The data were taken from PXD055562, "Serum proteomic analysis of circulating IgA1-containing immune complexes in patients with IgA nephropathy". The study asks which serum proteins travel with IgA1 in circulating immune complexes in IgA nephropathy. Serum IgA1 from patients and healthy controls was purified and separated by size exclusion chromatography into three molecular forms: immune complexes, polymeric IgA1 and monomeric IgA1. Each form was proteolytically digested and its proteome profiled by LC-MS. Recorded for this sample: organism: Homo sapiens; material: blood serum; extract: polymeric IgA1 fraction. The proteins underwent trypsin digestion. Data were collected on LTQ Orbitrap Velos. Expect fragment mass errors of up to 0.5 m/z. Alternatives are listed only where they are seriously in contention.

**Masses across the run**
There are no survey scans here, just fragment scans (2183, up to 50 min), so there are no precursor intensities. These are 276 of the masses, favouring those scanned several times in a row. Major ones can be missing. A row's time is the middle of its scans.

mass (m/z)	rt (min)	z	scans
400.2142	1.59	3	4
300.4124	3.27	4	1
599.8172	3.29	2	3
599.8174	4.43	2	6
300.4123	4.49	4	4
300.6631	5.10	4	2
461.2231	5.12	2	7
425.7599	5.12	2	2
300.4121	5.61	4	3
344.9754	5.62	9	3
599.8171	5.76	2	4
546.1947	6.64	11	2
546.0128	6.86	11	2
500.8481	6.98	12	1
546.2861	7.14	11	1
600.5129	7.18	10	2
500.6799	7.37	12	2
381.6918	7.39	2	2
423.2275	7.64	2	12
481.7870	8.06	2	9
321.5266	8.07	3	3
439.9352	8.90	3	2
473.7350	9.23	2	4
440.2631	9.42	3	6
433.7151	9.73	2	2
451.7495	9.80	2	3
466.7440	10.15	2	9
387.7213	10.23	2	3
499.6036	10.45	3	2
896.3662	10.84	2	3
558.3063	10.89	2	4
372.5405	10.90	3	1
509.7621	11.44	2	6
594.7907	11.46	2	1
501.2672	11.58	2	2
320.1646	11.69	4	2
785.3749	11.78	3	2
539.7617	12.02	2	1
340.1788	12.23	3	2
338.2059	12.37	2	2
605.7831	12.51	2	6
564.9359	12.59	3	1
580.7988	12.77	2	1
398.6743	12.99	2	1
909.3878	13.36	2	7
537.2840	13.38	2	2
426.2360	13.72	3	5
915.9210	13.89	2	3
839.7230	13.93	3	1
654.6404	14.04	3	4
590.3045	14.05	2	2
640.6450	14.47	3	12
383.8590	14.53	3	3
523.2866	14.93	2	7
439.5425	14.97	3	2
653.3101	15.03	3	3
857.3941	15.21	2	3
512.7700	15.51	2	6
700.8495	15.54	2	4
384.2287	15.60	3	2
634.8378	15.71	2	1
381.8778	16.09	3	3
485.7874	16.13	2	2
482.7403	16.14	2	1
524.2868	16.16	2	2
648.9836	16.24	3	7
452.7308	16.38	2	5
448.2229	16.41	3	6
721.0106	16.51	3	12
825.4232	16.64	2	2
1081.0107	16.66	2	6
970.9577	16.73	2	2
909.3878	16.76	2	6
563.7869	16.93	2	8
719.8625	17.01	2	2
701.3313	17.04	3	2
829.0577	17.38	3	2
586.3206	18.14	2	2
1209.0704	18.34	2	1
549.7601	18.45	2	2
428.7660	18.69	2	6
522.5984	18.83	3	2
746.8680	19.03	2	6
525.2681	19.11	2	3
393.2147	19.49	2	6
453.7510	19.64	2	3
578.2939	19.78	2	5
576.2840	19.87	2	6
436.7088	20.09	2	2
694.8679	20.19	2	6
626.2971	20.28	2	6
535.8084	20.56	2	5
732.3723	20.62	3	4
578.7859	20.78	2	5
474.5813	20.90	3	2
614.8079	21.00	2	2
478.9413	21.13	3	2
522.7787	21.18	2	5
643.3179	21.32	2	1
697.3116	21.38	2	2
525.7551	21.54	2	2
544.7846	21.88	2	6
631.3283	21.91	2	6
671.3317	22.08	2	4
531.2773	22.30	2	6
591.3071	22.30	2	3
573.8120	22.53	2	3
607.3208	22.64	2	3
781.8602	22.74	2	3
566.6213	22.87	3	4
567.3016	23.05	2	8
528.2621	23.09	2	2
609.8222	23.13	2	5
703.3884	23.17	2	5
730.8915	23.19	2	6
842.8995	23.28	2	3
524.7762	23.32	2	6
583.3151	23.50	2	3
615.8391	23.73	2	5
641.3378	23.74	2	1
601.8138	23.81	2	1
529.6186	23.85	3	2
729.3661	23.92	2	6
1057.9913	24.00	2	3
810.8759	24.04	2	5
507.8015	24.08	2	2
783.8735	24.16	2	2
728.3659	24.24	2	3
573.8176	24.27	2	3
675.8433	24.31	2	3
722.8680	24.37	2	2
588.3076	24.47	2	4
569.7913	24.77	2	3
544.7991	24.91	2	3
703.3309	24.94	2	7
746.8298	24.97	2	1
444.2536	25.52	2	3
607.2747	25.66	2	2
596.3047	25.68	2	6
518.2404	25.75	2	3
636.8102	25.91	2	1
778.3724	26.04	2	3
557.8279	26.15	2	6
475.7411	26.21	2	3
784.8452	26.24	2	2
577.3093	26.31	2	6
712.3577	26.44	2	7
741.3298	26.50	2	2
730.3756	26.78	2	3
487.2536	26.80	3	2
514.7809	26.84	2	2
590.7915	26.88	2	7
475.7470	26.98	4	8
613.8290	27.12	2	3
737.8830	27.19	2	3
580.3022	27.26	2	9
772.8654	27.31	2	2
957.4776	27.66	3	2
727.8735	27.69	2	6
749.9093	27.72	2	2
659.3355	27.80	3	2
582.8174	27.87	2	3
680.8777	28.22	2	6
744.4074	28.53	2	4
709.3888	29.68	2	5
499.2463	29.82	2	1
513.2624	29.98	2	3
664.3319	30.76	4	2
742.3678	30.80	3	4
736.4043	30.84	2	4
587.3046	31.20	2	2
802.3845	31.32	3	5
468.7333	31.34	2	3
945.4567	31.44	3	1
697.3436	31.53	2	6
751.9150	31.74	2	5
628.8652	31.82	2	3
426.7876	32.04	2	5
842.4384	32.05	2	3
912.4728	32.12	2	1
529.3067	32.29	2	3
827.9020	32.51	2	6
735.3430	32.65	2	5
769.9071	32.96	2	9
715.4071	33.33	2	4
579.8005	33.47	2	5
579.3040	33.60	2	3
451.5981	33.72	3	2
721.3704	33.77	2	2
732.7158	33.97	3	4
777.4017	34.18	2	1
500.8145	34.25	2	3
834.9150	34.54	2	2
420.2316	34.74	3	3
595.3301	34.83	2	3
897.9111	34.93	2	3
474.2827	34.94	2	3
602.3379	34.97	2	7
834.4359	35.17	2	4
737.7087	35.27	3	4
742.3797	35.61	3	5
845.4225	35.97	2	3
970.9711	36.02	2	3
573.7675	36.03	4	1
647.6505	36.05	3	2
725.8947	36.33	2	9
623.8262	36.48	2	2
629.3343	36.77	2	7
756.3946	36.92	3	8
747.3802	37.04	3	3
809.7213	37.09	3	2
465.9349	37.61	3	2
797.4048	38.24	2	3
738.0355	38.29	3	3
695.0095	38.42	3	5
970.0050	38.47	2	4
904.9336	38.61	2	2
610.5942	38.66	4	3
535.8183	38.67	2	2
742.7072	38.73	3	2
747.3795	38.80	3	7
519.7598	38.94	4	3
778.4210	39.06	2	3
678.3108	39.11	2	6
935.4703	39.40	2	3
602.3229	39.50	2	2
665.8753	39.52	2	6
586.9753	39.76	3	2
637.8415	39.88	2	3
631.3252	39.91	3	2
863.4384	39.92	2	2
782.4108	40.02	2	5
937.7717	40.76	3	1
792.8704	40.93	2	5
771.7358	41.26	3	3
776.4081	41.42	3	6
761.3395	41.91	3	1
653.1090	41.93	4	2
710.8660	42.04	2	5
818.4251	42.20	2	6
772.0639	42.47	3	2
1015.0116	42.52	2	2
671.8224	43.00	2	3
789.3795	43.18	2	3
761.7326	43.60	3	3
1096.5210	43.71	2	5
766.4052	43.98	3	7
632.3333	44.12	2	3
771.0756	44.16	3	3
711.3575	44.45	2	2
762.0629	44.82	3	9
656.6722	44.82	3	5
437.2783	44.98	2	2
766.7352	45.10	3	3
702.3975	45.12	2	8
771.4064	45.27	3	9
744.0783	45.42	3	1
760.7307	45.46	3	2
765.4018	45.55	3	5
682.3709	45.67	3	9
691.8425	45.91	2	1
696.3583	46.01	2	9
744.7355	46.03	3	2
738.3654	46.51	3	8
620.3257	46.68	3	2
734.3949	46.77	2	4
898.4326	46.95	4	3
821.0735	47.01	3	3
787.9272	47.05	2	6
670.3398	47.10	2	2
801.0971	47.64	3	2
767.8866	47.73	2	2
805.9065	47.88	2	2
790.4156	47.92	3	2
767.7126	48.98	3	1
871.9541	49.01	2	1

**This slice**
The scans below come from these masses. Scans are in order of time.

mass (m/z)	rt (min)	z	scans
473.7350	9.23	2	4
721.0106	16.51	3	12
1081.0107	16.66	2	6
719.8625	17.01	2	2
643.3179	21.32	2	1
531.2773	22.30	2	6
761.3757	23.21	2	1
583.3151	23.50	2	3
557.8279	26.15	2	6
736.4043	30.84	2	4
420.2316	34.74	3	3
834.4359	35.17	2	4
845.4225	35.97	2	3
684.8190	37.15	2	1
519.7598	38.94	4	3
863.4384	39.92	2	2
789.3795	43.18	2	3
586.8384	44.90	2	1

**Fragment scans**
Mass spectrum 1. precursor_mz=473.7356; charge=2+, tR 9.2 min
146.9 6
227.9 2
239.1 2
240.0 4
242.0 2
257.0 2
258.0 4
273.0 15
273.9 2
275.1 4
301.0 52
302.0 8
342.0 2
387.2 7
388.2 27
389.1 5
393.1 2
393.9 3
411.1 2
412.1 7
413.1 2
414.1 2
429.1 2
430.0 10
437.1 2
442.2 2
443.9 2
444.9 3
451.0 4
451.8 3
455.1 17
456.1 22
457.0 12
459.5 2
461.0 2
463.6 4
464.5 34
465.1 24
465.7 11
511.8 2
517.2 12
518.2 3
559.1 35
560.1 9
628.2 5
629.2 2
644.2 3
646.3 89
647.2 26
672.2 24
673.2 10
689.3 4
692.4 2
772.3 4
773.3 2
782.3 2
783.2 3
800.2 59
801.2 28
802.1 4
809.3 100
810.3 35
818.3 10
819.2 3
Identified fragments: y1 (146.9), y2 (275.1), y3 (388.2), y4 (517.2), y5 (646.3), y6 (809.3), b2 (301.0), b3 (430.0), b4 (559.1), b5 (672.2), b6 (800.2), y5-H2O (628.2), b3-H2O (412.1), b6-H2O (782.3), b6-NH3 (783.2), a2 (273.0), a5 (644.2), a6 (772.3), precursor-H2O^2+ (464.5), y3 isotope (389.1), y4 isotope (518.2), b4 isotope (560.1), y5 isotope (647.2), b5 isotope (673.2), b6 isotope (801.2), y6 isotope (810.3)
Best candidate: HYEELQK (confidence 99%)

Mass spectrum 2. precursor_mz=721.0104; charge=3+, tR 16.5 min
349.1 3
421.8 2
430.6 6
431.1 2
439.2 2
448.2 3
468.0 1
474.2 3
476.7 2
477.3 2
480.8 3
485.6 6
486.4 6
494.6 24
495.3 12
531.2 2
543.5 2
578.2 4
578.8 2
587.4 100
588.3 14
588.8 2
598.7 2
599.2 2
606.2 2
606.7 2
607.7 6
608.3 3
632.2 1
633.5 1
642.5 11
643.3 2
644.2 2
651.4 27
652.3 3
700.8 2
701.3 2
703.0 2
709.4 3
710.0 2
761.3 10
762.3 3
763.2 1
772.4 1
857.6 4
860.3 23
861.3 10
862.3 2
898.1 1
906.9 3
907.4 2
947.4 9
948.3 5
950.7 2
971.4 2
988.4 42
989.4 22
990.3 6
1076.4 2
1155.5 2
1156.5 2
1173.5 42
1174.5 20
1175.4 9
Identified fragments: y3 (349.1), y4 (448.2), y9 (947.4), y9^2+ (474.2), y11 (1173.5), y11^2+ (587.4), b5 (531.2), b7 (761.3), b9 (988.4), b9^2+ (494.6), b11^2+ (607.7), b16^2+ (857.6), b17^2+ (906.9), y11-H2O (1155.5), y11-H2O^2+ (578.2), y12^2+ or b12^2+ (651.4), y8 or b8 (860.3), b7 isotope (762.3), y9 isotope (948.3), b9 isotope (989.4), y11-H2O isotope (1156.5), y11 isotope (1174.5)
Best candidate: TDKGETEVQPESPDTVVSDK (confidence 99%)

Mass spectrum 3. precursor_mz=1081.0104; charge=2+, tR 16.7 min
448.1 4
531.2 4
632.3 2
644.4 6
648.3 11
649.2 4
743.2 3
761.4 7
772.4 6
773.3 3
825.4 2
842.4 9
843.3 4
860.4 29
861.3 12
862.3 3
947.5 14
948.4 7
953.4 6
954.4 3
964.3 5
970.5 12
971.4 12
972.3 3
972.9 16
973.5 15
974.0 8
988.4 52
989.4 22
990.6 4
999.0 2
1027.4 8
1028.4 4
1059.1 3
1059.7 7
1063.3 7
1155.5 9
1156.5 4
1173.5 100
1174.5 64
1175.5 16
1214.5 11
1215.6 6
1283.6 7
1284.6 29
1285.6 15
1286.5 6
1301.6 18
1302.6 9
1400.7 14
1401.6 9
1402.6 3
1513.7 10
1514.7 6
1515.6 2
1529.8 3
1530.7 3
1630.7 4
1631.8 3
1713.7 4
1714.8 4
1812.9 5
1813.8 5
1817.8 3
The same neutral mass as scan 2, at another charge and at about the same time. Shared peaks include that scan's b5, b7, b9, y4, y9 and y11.
Identified fragments: y4 (448.1), y6 (648.3), y9 (947.5), y11 (1173.5), y13 (1400.7), y14 (1529.8), y15 (1630.7), y18^2+ (972.9), b5 (531.2), b6 (632.3), b7 (761.4), b9 (988.4), b11 (1214.5), b14 (1513.7), b16 (1713.7), b17 (1812.9), y11-H2O (1155.5), b7-H2O (743.2), b8-H2O (842.4), b9-H2O (970.5), y8 or b8 (860.4), b12-NH3 or y12-NH3 (1284.6), y12 or b12 (1301.6), y6 isotope (649.2), y9 isotope (948.4), b9 isotope (989.4), y11 isotope (1174.5), b11 isotope (1215.6), y13 isotope (1401.6), b14 isotope (1514.7), y14 isotope (1530.7), y15 isotope (1631.8), b16 isotope (1714.8), b17 isotope (1813.8)
Best candidate: TDKGETEVQPESPDTVVSDK (confidence 99%)

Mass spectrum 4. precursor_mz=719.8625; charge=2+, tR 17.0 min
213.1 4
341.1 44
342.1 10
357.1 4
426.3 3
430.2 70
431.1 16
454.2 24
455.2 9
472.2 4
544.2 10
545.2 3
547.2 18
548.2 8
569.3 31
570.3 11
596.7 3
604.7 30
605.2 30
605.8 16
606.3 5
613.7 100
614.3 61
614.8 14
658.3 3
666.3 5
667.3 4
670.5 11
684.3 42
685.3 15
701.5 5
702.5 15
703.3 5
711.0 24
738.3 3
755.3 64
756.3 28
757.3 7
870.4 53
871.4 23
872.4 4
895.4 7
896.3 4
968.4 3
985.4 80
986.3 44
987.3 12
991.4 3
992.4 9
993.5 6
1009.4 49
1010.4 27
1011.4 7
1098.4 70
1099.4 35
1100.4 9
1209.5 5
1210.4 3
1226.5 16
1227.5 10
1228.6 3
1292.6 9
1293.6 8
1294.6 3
Identified fragments: y4 (430.2), y5 (544.2), y6 (658.3), y7 (755.3), y8 (870.4), y9 (985.4), y10 (1098.4), y11 (1226.5), y11^2+ (613.7), y12^2+ (670.5), b2 (213.1), b3 (341.1), b4 (454.2), b5 (569.3), b6 (684.3), b8 (895.4), b9 (1009.4), b12 (1292.6), y7-NH3 (738.3), y9-NH3 (968.4), y11-NH3 (1209.5), b6-H2O (666.3), b9-H2O (991.4), b9-NH3 (992.4), a4 (426.3), precursor-H2O^2+ (711.0), y4 isotope (431.1), b4 isotope (455.2), y5 isotope (545.2), b5 isotope (570.3), b6 isotope (685.3), y7 isotope (756.3), y8 isotope (871.4), b8 isotope (896.3), y9 isotope (986.3), b9-NH3 isotope (993.5), b9 isotope (1010.4), y10 isotope (1099.4), y11-NH3 isotope (1210.4), y11 isotope (1227.5), b12 isotope (1293.6)
Best candidate: VIQIDDPNNPGEK (confidence 99%)

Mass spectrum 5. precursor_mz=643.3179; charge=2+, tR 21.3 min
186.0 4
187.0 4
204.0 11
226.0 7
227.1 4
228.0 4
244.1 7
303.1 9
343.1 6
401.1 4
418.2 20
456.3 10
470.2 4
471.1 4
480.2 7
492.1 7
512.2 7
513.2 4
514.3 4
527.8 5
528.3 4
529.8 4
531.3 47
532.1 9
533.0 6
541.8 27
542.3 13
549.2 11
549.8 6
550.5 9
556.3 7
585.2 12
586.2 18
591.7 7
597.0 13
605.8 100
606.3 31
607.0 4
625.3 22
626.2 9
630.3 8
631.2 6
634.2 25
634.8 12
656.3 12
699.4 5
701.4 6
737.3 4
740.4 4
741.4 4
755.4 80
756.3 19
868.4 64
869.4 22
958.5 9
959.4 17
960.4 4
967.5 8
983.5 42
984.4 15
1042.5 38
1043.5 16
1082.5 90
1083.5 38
Identified fragments: y2 (204.0), y3 (303.1), y4 (418.2), y5 (531.3), y6 (630.3), y7 (701.4), y10 (1042.5), b2 (244.1), b4 (470.2), b5 (585.2), b6 (656.3), b7 (755.4), b8 (868.4), b9 (983.5), b10 (1082.5), b10^2+ (541.8), b11^2+ (605.8), y2-H2O (186.0), y4-NH3 (401.1), y5-NH3 (514.3), b2-H2O (226.0), b7-H2O (737.3), precursor-H2O^2+ (634.2), y5 isotope (532.1), b7 isotope (756.3), b8 isotope (869.4), b9 isotope (984.4), y10 isotope (1043.5), b10 isotope (1083.5)
Best candidate: DKPEDAVLDVQG (confidence 99%)

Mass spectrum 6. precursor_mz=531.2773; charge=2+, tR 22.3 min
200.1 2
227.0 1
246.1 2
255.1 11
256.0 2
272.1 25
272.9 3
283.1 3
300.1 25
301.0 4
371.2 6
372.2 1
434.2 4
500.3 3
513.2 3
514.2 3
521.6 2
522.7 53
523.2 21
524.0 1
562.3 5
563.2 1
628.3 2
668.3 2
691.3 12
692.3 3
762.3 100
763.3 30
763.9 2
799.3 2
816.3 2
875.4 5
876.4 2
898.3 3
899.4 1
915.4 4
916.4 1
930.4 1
Identified fragments: y2 (246.1), y4 (434.2), y5 (562.3), y6 (691.3), y7 (762.3), y8 (875.4), b2 (300.1), b3 (371.2), b4 (500.3), b5 (628.3), b7 (816.3), b8 (915.4), b2-NH3 (283.1), b8-NH3 (898.3), a2 (272.1), precursor-H2O^2+ (522.7), precursor-NH3^2+ (523.2), b3 isotope (372.2), y5 isotope (563.2), y6 isotope (692.3), y7 isotope (763.3), y8 isotope (876.4), b8-NH3 isotope (899.4), b8 isotope (916.4)
Best candidate: WLAEQGMVK (confidence 99%)

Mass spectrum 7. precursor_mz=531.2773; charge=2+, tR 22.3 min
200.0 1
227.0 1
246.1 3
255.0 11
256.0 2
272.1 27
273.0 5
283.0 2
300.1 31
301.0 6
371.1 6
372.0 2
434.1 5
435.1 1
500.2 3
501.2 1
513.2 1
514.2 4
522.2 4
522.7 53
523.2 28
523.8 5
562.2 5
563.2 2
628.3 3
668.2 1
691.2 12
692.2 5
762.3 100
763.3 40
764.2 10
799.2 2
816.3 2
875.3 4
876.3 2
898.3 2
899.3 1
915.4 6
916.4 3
The same precursor as scan 6 and at about the same time. Shared peaks include scan 6's b7, b8, y2, y4, y5, y6, y7 and y8.
Identified fragments: y2 (246.1), y4 (434.1), y5 (562.2), y6 (691.2), y7 (762.3), y8 (875.3), b2 (300.1), b3 (371.1), b4 (500.2), b5 (628.3), b7 (816.3), b8 (915.4), b2-NH3 (283.0), b6-NH3 (668.2), b7-NH3 (799.2), b8-NH3 (898.3), a2 (272.1), precursor-H2O^2+ (522.2), precursor-NH3^2+ (523.2), b3 isotope (372.0), y4 isotope (435.1), b4 isotope (501.2), y5 isotope (563.2), y6 isotope (692.2), y7 isotope (763.3), y8 isotope (876.3), b8 isotope (916.4)
Best candidate: WLAEQGMVK (confidence 99%)

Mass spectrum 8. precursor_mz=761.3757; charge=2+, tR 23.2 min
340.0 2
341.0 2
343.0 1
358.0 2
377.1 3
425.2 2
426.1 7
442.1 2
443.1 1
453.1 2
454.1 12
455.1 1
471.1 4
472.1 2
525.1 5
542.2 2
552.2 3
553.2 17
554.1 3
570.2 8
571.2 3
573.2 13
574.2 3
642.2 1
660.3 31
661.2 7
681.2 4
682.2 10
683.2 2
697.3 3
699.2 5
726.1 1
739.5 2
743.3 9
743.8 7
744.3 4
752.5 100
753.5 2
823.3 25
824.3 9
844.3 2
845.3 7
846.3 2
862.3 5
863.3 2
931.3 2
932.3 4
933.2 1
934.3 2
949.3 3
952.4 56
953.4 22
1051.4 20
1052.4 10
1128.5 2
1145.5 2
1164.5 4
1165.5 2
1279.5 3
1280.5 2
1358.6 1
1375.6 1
Identified fragments: y3 (377.1), y5 (573.2), y6 (660.3), y7 (823.3), y8 (952.4), y9 (1051.4), y10 (1164.5), y11 (1279.5), y12^2+ (697.3), b3 (358.0), b4 (471.1), b5 (570.2), b6 (699.2), b7 (862.3), b8 (949.3), b10 (1145.5), b3-H2O (340.0), b3-NH3 (341.0), b4-H2O (453.1), b4-NH3 (454.1), b5-H2O (552.2), b5-NH3 (553.2), b6-H2O (681.2), b6-NH3 (682.2), b7-H2O (844.3), b7-NH3 (845.3), b8-H2O (931.3), b8-NH3 (932.3), precursor-H2O^2+ (752.5), b4-NH3 isotope (455.1), b4 isotope (472.1), b5-NH3 isotope (554.1), b5 isotope (571.2), y5 isotope (574.2), y6 isotope (661.2), b6-NH3 isotope (683.2), y7 isotope (824.3), b7-NH3 isotope (846.3), b7 isotope (863.3), b8-NH3 isotope (933.2), y8 isotope (953.4), y9 isotope (1052.4), y10 isotope (1165.5), y11 isotope (1280.5)
Best candidate: QNDLVEYSPVTEK (confidence 99%)

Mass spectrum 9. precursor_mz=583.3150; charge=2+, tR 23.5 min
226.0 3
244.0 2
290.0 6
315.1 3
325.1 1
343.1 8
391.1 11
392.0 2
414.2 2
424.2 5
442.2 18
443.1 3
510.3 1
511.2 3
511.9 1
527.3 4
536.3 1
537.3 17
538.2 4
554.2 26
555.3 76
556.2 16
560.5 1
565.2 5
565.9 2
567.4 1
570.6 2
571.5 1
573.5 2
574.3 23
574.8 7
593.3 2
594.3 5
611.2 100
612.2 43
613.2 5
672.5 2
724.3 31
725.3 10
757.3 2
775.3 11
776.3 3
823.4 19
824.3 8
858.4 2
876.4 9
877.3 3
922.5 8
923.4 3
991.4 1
Identified fragments: y2 (290.0), y3 (391.1), y4 (554.2), y5 (611.2), y6 (724.3), y7 (823.4), y8 (922.5), y9^2+ (511.2), b4 (343.1), b5 (442.2), b6 (555.3), b8 (775.3), b9 (876.4), b10 (991.4), b3-H2O (226.0), b5-H2O (424.2), b6-H2O (537.3), b8-H2O (757.3), b9-H2O (858.4), a4 (315.1), a5 (414.2), a6 (527.3), precursor-H2O^2+ (574.3), y3 isotope (392.0), b5 isotope (443.1), b6-H2O isotope (538.2), b6 isotope (556.2), y6 isotope (725.3), b8 isotope (776.3), y7 isotope (824.3), b9 isotope (877.3), y8 isotope (923.4)
Best candidate: GSVVVLGYTDR (confidence 99%)

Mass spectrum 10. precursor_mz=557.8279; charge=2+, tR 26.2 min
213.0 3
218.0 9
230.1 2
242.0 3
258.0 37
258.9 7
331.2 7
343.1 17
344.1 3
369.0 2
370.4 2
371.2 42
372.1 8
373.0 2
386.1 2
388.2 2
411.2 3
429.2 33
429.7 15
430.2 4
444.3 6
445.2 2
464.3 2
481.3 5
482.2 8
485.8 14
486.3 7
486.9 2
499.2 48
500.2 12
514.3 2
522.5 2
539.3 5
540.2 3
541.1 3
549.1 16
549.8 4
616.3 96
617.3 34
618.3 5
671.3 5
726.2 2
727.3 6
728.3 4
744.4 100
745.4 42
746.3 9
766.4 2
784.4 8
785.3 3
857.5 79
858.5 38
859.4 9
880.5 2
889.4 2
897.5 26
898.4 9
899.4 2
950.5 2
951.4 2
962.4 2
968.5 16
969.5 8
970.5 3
Identified fragments: y2 (218.0), y3 (331.2), y4 (444.3), y6 (616.3), y7 (744.4), y8 (857.5), y8^2+ (429.2), y9^2+ (485.8), b3 (258.0), b4 (371.2), b5 (499.2), b7 (671.3), b8 (784.4), b9 (897.5), b10 (968.5), y7-NH3 (727.3), b5-H2O (481.3), b5-NH3 (482.2), b6-NH3 (539.3), b8-H2O (766.4), b9-NH3 (880.5), b10-H2O (950.5), b10-NH3 (951.4), a4 (343.1), precursor-H2O^2+ (549.1), b4 isotope (372.1), b5 isotope (500.2), y6 isotope (617.3), y7 isotope (745.4), b8 isotope (785.3), y8 isotope (858.5), b9 isotope (898.4), b10 isotope (969.5)
Best candidate: SGIIQGDLIAK (confidence 99%)

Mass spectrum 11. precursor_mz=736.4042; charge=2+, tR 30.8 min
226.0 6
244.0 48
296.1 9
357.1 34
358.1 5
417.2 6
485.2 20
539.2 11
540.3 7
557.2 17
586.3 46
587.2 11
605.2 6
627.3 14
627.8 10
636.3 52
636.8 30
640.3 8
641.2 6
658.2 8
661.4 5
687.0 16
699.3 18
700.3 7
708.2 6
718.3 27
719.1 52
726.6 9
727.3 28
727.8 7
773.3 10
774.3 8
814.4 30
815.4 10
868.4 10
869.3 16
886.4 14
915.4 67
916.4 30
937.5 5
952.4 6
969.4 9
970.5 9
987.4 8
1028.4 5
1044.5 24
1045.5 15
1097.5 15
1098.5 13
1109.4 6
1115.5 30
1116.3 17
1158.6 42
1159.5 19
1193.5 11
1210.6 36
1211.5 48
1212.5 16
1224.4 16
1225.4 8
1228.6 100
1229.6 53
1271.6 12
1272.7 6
Identified fragments: y2 (244.0), y3 (357.1), y4 (485.2), y5 (586.3), y6 (699.3), y7 (814.4), y8 (915.4), y9 (1044.5), y10 (1158.6), y11 (1271.6), y11^2+ (636.3), y12^2+ (687.0), b5 (557.2), b6 (658.2), b7 (773.3), b8 (886.4), b9 (987.4), b10 (1115.5), b11 (1228.6), y2-H2O (226.0), y11-H2O^2+ (627.3), b3-H2O (296.1), b5-H2O (539.2), b6-H2O (640.3), b8-H2O (868.4), b8-NH3 (869.3), b9-H2O (969.4), b9-NH3 (970.5), b10-H2O (1097.5), b11-H2O (1210.6), b11-NH3 (1211.5), precursor-H2O^2+ (727.3), y3 isotope (358.1), y5 isotope (587.2), y6 isotope (700.3), y7 isotope (815.4), y8 isotope (916.4), y9 isotope (1045.5), b10-H2O isotope (1098.5), b10 isotope (1116.3), y10 isotope (1159.5), b11-NH3 isotope (1212.5), b11 isotope (1229.6), y11 isotope (1272.7)
Best candidate: VTLNETDLTQIPK (confidence 99%)

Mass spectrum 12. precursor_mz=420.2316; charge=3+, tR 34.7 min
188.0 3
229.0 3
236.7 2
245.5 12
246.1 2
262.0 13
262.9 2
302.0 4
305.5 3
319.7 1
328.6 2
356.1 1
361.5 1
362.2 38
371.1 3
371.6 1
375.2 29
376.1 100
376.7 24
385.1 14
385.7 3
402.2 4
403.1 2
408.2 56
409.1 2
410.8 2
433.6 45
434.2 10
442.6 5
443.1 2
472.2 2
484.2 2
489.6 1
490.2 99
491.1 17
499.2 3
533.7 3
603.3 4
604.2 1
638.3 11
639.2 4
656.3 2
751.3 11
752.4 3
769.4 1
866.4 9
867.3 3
Identified fragments: y2 (246.1), y7^2+ (385.1), y8^2+ (442.6), b3 (375.2), b4 (490.2), b5 (603.3), y8-H2O (866.4), b4-H2O (472.2), y7-NH3^2+ or y7-H2O^2+ (376.7), y8-NH3^2+ or y8-H2O^2+ (434.2), b4 isotope (491.1), b5 isotope (604.2), y8-H2O isotope (867.3)
Best candidate: FINDLQANPVK (confidence 95%)

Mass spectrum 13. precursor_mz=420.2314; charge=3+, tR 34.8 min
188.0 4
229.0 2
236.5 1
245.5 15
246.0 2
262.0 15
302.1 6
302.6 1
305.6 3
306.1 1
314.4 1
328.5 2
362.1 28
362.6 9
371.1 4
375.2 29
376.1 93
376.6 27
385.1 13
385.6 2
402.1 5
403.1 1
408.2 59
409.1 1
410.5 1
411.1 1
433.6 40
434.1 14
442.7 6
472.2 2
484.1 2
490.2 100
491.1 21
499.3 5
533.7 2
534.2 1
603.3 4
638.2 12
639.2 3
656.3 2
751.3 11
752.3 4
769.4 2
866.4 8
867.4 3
The same precursor as scan 12 and at about the same time. Shared peaks include scan 12's b3, b4, b5, y7^2+ and y8^2+.
Identified fragments: y7 (769.4), y7^2+ (385.1), y8^2+ (442.7), b3 (375.2), b4 (490.2), b5 (603.3), b5^2+ (302.1), y8-H2O (866.4), y8-H2O^2+ or y8-NH3^2+ (434.1), b4 isotope (491.1), y8-H2O isotope (867.4)
Best candidate: FINDLQANPVK (confidence 95%)

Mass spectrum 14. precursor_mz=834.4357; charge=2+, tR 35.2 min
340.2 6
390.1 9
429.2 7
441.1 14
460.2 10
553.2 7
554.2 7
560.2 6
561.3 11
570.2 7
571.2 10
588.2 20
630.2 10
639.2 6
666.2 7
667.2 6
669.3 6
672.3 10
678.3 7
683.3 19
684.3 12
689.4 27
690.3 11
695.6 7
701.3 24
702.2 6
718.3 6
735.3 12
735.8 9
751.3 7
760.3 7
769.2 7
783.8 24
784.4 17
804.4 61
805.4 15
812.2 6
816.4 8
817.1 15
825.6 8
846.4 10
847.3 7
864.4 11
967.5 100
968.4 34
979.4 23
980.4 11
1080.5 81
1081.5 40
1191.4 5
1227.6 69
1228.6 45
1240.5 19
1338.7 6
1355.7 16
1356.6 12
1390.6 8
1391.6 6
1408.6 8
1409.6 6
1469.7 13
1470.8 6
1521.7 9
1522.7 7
Identified fragments: y4 (460.2), y5 (561.3), y6 (689.4), y7 (804.4), y8 (967.5), y9 (1080.5), y10 (1227.6), y11 (1355.7), y11^2+ (678.3), y12 (1469.7), y12^2+ (735.3), y13^2+ (783.8), b4 (441.1), b5 (588.2), b6 (701.3), b7 (864.4), b8 (979.4), b12 (1408.6), b13 (1521.7), y6-NH3 (672.3), y11-NH3 (1338.7), y11-H2O^2+ (669.3), b5-H2O (570.2), b5-NH3 (571.2), b6-H2O (683.3), b7-H2O (846.4), b10-NH3 (1191.4), b12-H2O (1390.6), a5 (560.2), precursor-H2O^2+ (825.6), y6 isotope (690.3), b6 isotope (702.2), y7 isotope (805.4), y8 isotope (968.4), b8 isotope (980.4), y9 isotope (1081.5), y10 isotope (1228.6), y11 isotope (1356.6), b12 isotope (1409.6), y12 isotope (1470.8), b13 isotope (1522.7)
Best candidate: TPNQFLYDQTSIIK (confidence 99%)

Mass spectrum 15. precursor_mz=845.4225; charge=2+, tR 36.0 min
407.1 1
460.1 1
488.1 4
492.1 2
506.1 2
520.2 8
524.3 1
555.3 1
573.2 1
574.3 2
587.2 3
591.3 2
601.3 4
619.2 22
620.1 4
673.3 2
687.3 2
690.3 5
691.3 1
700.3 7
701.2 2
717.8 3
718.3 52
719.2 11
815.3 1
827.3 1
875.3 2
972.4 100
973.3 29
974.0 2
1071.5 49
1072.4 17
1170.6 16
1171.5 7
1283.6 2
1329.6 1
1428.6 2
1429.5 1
Identified fragments: y4 (524.3), y5 (687.3), y8 (972.4), y9 (1071.5), y10 (1170.6), b4 (407.1), b5 (520.2), b6 (619.2), b7 (718.3), b12 (1329.6), b13 (1428.6), b6-H2O (601.3), b7-H2O (700.3), a7 (690.3), b6 isotope (620.1), b7-H2O isotope (701.2), b7 isotope (719.2), y8 isotope (973.3), y9 isotope (1072.4), y10 isotope (1171.5), b13 isotope (1429.5)
Best candidate: GAYDLVVPSTYYVDK (confidence 99%)

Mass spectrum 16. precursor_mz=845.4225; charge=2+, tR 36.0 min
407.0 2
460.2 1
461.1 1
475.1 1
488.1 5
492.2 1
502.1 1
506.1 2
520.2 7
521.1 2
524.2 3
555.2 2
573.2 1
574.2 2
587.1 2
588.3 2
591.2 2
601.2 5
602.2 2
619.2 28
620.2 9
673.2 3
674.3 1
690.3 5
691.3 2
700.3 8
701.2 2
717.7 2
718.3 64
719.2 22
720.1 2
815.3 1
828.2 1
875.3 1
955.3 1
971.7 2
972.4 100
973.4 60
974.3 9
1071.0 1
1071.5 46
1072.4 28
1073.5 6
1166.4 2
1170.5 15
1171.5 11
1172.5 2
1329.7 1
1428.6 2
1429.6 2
The same precursor as scan 15 and at about the same time. Shared peaks include that scan's b5, b6, b7, b13, y4, y8, y9 and y10.
Identified fragments: y4 (524.2), y8 (972.4), y9 (1071.5), y10 (1170.5), b5 (520.2), b6 (619.2), b7 (718.3), b8 (815.3), b13 (1428.6), b6-H2O (601.2), b7-H2O (700.3), a7 (690.3), b5 isotope (521.1), b6-H2O isotope (602.2), b6 isotope (620.2), b7-H2O isotope (701.2), b7 isotope (719.2), y8 isotope (973.4), y9 isotope (1072.4), y10 isotope (1171.5)
Best candidate: GAYDLVVPSTYYVDK (confidence 99%)

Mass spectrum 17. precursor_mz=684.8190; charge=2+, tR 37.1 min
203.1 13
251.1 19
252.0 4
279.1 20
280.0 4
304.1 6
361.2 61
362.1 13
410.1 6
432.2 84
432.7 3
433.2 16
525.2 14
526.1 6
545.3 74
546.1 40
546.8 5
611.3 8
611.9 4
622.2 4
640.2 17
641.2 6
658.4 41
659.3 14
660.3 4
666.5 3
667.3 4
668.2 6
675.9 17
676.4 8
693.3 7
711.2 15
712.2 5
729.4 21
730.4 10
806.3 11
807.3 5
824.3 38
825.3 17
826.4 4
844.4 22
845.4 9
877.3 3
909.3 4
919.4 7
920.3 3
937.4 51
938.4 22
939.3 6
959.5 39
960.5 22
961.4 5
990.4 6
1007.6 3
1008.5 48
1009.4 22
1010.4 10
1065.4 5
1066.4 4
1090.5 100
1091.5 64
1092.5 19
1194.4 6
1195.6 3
Identified fragments: y2 (304.1), y3 (361.2), y4 (432.2), y5 (545.3), y6 (658.4), y7 (729.4), y8 (844.4), y9 (959.5), y10 (1090.5), y11^2+ (611.3), b2 (279.1), b3 (410.1), b4 (525.2), b5 (640.2), b6 (711.2), b7 (824.3), b8 (937.4), b9 (1008.5), b10 (1065.4), b11 (1194.4), b5-H2O (622.2), b6-H2O (693.3), b7-H2O (806.3), b8-H2O (919.4), b9-H2O (990.4), a2 (251.1), a8 (909.3), precursor-H2O^2+ (675.9), y3 isotope (362.1), b4 isotope (526.1), b5 isotope (641.2), y6 isotope (659.3), b6 isotope (712.2), y7 isotope (730.4), b7 isotope (825.3), y8 isotope (845.4), b8-H2O isotope (920.3), b8 isotope (938.4), y9 isotope (960.5), b9 isotope (1009.4), b10 isotope (1066.4), y10 isotope (1091.5), b11 isotope (1195.6)
Best candidate: FMMDDALLAGER (confidence 99%)

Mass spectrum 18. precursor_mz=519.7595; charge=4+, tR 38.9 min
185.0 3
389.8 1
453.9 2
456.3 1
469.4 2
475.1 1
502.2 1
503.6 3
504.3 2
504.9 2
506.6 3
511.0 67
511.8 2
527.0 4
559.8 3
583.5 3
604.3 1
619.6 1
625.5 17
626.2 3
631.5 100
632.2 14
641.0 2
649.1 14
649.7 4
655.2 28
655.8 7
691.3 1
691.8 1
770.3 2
Identified fragments: y8^2+ (527.0), y9^2+ (583.5), y10^2+ (641.0), y14^3+ (559.8), y16^3+ (631.5), y17^3+ (655.2), b2 (185.0), y16-H2O^3+ (625.5), y17-H2O^3+ (649.1), y10-H2O^2+ or y10-NH3^2+ (632.2)
Best candidate: LASQHGTTDLFSTLEHYR (confidence 99%)

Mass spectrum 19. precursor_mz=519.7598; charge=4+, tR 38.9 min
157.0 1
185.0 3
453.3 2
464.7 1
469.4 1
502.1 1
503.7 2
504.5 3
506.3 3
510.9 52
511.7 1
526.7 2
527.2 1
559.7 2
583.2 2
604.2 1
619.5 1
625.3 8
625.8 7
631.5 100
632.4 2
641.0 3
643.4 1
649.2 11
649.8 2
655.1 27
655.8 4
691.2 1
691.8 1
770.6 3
The same precursor as scan 18 and at about the same time. Shared peaks include scan 18's b2, y10^2+, y16^3+ and y17^3+.
Identified fragments: y7^2+ (453.3), y10^2+ (641.0), y13^2+ (770.6), y16^3+ (631.5), y17^3+ (655.1), b2 (185.0), y16-H2O^3+ (625.3), y17-H2O^3+ (649.2), b10-H2O^2+ (503.7)
Best candidate: LASQHGTTDLFSTLEHYR (confidence 99%)

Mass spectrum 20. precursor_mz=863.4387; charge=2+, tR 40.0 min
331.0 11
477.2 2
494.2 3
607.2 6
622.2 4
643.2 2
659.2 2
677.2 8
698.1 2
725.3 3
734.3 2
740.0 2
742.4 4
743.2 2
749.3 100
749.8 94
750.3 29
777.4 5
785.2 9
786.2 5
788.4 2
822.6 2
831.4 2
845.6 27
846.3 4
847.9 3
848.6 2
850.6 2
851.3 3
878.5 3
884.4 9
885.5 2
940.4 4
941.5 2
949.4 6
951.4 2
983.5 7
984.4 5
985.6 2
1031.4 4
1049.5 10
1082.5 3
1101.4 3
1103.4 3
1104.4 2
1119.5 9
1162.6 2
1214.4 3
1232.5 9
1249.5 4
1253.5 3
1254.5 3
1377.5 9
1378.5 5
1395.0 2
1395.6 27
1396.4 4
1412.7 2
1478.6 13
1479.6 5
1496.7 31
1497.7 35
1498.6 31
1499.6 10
Identified fragments: y3 (331.0), y4 (494.2), y5 (607.2), y7 (777.4), y10 (1049.5), y12 (1249.5), y13 (1412.7), b4 (477.2), b6 (677.2), b7 (734.3), b9 (949.4), b11 (1119.5), b13 (1395.6), b14 (1496.7), y10-H2O (1031.4), b6-H2O (659.2), b8-NH3 (831.4), b11-H2O (1101.4), b13-H2O (1377.5), b14-H2O (1478.6), b12 or y12-NH3 (1232.5), b13-H2O isotope (1378.5), b13 isotope (1396.4), b14 isotope (1497.7)
Best candidate: LAEYSLGNTGLLYTPN (confidence 99%)

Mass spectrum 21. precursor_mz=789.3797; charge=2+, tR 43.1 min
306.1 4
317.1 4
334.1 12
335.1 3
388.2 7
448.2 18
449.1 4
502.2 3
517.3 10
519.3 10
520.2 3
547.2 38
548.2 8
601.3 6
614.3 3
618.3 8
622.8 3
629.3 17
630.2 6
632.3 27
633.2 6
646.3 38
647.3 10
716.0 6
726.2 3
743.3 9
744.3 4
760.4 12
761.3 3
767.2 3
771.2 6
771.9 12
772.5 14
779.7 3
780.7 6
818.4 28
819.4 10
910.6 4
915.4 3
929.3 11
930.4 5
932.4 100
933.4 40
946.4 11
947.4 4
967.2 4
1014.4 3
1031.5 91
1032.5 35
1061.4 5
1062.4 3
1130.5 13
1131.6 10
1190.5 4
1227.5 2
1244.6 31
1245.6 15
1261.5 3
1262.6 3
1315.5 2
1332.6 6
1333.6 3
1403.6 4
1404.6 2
Identified fragments: y3 (317.1), y4 (388.2), y5 (517.3), y6 (632.3), y7 (818.4), y8 (932.4), y9 (1031.5), y10 (1130.5), y11 (1244.6), y11^2+ (622.8), y12^2+ (716.0), b2 (334.1), b3 (448.2), b4 (547.2), b5 (646.3), b6 (760.4), b7 (946.4), b8 (1061.4), b9 (1190.5), b10 (1261.5), b11 (1332.6), b12 (1403.6), y6-H2O (614.3), y8-NH3 (915.4), y9-NH3 (1014.4), y11-NH3 (1227.5), b5-NH3 (629.3), b6-NH3 (743.3), b7-NH3 (929.3), b11-NH3 (1315.5), a2 (306.1), a4 (519.3), a5 (618.3), b3 isotope (449.1), b4 isotope (548.2), b5-NH3 isotope (630.2), y6 isotope (633.2), b5 isotope (647.3), b6-NH3 isotope (744.3), b6 isotope (761.3), y7 isotope (819.4), b7-NH3 isotope (930.4), y8 isotope (933.4), b7 isotope (947.4), y9 isotope (1032.5), b8 isotope (1062.4), y10 isotope (1131.6), y11 isotope (1245.6), b10 isotope (1262.6), b11 isotope (1333.6), b12 isotope (1404.6)
Best candidate: FWNVVNWDEAAAR (confidence 99%)

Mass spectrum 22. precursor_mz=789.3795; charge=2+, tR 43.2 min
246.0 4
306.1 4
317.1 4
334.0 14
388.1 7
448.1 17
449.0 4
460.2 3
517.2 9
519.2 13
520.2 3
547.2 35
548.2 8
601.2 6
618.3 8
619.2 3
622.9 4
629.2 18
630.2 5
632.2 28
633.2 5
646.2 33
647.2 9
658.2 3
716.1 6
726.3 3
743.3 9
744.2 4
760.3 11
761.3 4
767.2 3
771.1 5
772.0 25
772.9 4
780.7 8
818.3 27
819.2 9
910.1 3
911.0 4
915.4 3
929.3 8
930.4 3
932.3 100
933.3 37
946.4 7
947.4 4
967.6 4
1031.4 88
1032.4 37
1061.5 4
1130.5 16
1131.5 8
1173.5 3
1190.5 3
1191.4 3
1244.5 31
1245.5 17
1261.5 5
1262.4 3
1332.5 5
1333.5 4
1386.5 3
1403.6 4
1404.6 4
Same precursor as scan 21 and at about the same time. Shared peaks include scan 21's y5, y6, y7, y8, y9, y10, y11 and y11^2+.
Identified fragments: y2 (246.0), y4 (388.1), y5 (517.2), y6 (632.2), y7 (818.3), y8 (932.3), y9 (1031.4), y10 (1130.5), y11 (1244.5), y11^2+ (622.9), b2 (334.0), b3 (448.1), b4 (547.2), b5 (646.2), b6 (760.3), b7 (946.4), b8 (1061.5), b9 (1190.5), b10 (1261.5), b11 (1332.5), b12 (1403.6), y8-NH3 (915.4), b5-NH3 (629.2), b6-NH3 (743.3), b7-NH3 (929.3), b9-NH3 (1173.5), b12-NH3 (1386.5), a2 (306.1), a4 (519.2), a5 (618.3), b3 isotope (449.0), b4 isotope (548.2), b5-NH3 isotope (630.2), y6 isotope (633.2), b5 isotope (647.2), b6-NH3 isotope (744.2), b6 isotope (761.3), y7 isotope (819.2), b7-NH3 isotope (930.4), y8 isotope (933.3), b7 isotope (947.4), y9 isotope (1032.4), y10 isotope (1131.5), b9 isotope (1191.4), y11 isotope (1245.5), b10 isotope (1262.4), b11 isotope (1333.5), b12 isotope (1404.6)
Best candidate: FWNVVNWDEAAAR (confidence 99%)

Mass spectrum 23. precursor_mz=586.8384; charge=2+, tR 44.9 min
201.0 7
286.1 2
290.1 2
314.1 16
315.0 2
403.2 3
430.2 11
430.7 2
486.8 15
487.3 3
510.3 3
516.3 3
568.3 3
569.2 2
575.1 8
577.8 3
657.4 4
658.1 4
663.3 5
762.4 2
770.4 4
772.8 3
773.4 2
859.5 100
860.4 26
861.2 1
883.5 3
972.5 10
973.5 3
Identified fragments: y2 (290.1), y3 (403.2), y4 (516.3), y5 (663.3), y6 (762.4), y7 (859.5), y7^2+ (430.2), y8 (972.5), y8^2+ (486.8), b2 (201.0), b3 (314.1), b5 (510.3), b6 (657.4), b7 (770.4), b8 (883.5), a3 (286.1), precursor-H2O^2+ (577.8), y7 isotope (860.4), y8 isotope (973.5)
Best candidate: AEIPVFLLDR (confidence 99%)

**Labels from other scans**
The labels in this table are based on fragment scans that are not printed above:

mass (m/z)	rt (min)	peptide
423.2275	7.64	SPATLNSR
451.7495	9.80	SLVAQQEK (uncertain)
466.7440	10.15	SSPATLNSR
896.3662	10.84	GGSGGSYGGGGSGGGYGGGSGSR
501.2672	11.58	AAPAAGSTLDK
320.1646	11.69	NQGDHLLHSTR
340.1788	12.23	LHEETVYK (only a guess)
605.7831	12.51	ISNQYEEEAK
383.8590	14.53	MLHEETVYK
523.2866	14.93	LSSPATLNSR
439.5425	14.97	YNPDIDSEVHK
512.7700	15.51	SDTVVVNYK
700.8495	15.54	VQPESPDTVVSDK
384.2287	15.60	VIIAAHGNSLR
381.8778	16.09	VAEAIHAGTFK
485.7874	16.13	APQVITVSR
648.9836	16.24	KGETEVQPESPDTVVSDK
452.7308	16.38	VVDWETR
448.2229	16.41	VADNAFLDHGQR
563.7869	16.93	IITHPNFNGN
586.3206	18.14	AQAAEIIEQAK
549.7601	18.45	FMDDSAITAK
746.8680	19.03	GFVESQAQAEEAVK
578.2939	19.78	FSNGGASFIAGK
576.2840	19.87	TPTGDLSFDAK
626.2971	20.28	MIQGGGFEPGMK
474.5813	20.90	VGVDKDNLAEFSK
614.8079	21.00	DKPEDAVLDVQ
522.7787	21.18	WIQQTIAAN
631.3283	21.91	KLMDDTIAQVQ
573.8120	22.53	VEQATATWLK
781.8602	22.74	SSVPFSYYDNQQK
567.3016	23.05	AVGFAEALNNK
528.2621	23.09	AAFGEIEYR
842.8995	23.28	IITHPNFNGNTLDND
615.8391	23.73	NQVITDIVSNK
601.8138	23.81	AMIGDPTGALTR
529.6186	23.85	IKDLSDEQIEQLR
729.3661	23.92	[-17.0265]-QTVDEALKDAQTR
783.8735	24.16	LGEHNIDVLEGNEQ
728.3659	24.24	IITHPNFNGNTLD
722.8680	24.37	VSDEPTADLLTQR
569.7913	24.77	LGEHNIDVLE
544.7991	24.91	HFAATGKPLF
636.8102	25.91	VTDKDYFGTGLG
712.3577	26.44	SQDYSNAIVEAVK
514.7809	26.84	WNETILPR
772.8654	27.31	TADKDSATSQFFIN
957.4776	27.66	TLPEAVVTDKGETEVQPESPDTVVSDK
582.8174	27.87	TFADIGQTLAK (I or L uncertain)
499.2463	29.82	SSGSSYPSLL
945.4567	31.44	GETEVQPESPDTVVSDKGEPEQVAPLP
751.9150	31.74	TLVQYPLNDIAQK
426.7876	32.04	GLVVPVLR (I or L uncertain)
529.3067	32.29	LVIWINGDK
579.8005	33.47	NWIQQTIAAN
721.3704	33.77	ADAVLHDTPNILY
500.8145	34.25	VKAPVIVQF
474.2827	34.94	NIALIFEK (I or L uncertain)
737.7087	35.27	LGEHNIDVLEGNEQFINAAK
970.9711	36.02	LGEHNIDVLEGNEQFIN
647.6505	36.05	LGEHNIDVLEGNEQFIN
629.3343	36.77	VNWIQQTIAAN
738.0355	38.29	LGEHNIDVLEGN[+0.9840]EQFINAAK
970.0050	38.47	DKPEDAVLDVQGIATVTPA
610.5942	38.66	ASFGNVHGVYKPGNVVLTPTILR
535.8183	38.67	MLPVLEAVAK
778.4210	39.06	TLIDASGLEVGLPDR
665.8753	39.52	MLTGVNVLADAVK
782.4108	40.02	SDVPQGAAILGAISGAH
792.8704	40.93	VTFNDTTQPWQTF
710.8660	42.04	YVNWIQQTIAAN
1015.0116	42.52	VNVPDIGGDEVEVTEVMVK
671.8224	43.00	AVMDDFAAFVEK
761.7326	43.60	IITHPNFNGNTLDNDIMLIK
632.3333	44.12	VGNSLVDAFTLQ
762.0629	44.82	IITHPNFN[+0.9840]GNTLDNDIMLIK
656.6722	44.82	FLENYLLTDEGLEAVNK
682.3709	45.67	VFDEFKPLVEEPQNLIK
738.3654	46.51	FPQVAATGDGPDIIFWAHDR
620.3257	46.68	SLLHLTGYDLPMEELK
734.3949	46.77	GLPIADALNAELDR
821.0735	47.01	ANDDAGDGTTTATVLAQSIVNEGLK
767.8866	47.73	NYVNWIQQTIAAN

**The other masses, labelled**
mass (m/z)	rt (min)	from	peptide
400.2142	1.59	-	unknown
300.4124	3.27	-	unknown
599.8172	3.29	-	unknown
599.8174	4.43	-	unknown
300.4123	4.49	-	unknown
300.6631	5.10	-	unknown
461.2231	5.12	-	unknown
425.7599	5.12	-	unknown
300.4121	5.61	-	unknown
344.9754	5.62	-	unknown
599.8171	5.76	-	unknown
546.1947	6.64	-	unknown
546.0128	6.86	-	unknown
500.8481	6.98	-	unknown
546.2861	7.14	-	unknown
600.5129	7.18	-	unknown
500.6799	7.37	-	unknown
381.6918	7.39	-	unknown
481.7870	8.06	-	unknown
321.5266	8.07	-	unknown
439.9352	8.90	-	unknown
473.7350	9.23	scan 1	HYEELQK
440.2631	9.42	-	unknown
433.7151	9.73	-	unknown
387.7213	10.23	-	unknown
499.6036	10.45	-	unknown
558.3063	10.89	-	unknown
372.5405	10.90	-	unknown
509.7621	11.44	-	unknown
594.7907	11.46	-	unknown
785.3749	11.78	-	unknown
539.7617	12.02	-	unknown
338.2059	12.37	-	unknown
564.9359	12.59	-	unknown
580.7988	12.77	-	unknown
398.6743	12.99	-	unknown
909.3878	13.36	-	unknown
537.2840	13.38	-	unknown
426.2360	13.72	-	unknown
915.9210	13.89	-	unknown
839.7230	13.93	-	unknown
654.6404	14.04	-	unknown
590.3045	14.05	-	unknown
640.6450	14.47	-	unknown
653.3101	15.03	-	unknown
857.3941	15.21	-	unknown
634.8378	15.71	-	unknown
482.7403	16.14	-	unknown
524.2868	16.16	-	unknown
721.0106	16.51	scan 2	TDKGETEVQPESPDTVVSDK
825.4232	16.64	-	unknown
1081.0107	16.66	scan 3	TDKGETEVQPESPDTVVSDK
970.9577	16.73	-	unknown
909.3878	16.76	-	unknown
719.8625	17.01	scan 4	VIQIDDPNNPGEK
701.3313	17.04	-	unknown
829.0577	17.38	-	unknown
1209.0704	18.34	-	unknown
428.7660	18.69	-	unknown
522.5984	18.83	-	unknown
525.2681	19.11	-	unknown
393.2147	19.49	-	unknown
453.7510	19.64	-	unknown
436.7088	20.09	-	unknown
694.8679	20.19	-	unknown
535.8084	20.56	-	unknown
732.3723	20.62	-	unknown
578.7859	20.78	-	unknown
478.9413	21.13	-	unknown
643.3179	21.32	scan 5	DKPEDAVLDVQG
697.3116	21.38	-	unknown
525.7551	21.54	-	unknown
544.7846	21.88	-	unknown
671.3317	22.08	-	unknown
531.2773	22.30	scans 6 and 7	WLAEQGMVK
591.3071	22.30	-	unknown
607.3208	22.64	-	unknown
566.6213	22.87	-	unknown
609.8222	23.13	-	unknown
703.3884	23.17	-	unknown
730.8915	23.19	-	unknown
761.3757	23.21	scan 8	QNDLVEYSPVTEK
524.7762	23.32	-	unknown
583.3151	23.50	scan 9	GSVVVLGYTDR
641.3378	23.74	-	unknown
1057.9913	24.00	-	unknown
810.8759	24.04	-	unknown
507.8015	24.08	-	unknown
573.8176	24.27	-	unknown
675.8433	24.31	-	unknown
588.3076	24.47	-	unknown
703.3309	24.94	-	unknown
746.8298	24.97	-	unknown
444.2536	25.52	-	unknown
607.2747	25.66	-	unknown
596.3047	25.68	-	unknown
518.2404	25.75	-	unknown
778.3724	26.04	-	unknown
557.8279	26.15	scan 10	SGIIQGDLIAK
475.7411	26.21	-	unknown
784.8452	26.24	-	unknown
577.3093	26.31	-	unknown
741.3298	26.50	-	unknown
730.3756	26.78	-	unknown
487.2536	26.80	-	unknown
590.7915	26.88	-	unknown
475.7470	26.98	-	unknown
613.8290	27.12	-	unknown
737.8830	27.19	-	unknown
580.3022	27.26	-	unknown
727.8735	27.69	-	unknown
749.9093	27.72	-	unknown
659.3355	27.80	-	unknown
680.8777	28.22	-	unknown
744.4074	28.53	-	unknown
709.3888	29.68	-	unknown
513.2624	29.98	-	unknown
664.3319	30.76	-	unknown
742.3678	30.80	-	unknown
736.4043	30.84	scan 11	VTLNETDLTQIPK
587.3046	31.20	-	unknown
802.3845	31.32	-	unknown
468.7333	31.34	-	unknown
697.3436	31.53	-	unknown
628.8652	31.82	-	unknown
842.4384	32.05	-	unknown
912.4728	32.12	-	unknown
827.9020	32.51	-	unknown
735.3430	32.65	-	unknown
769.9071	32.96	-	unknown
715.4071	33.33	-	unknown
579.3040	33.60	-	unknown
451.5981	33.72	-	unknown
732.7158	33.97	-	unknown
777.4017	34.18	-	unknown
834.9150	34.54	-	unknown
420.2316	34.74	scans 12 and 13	FINDLQANPVK
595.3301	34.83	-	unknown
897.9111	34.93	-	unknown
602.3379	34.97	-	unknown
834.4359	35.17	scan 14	TPNQFLYDQTSIIK
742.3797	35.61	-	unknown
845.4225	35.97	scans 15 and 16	GAYDLVVPSTYYVDK
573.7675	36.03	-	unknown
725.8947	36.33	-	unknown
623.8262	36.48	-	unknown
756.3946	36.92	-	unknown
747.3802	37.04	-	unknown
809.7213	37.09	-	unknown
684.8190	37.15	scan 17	FMMDDALLAGER
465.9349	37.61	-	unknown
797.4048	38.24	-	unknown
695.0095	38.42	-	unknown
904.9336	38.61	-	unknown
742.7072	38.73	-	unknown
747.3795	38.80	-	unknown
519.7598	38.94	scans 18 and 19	LASQHGTTDLFSTLEHYR
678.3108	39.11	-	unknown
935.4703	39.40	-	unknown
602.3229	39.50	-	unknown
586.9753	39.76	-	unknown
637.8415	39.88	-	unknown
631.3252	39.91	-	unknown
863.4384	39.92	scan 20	LAEYSLGNTGLLYTPN
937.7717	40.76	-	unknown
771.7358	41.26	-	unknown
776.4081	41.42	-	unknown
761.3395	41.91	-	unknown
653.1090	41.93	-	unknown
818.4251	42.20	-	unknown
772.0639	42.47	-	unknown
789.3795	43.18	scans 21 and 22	FWNVVNWDEAAAR
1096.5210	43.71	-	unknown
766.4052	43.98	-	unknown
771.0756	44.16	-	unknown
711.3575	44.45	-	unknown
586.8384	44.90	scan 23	AEIPVFLLDR
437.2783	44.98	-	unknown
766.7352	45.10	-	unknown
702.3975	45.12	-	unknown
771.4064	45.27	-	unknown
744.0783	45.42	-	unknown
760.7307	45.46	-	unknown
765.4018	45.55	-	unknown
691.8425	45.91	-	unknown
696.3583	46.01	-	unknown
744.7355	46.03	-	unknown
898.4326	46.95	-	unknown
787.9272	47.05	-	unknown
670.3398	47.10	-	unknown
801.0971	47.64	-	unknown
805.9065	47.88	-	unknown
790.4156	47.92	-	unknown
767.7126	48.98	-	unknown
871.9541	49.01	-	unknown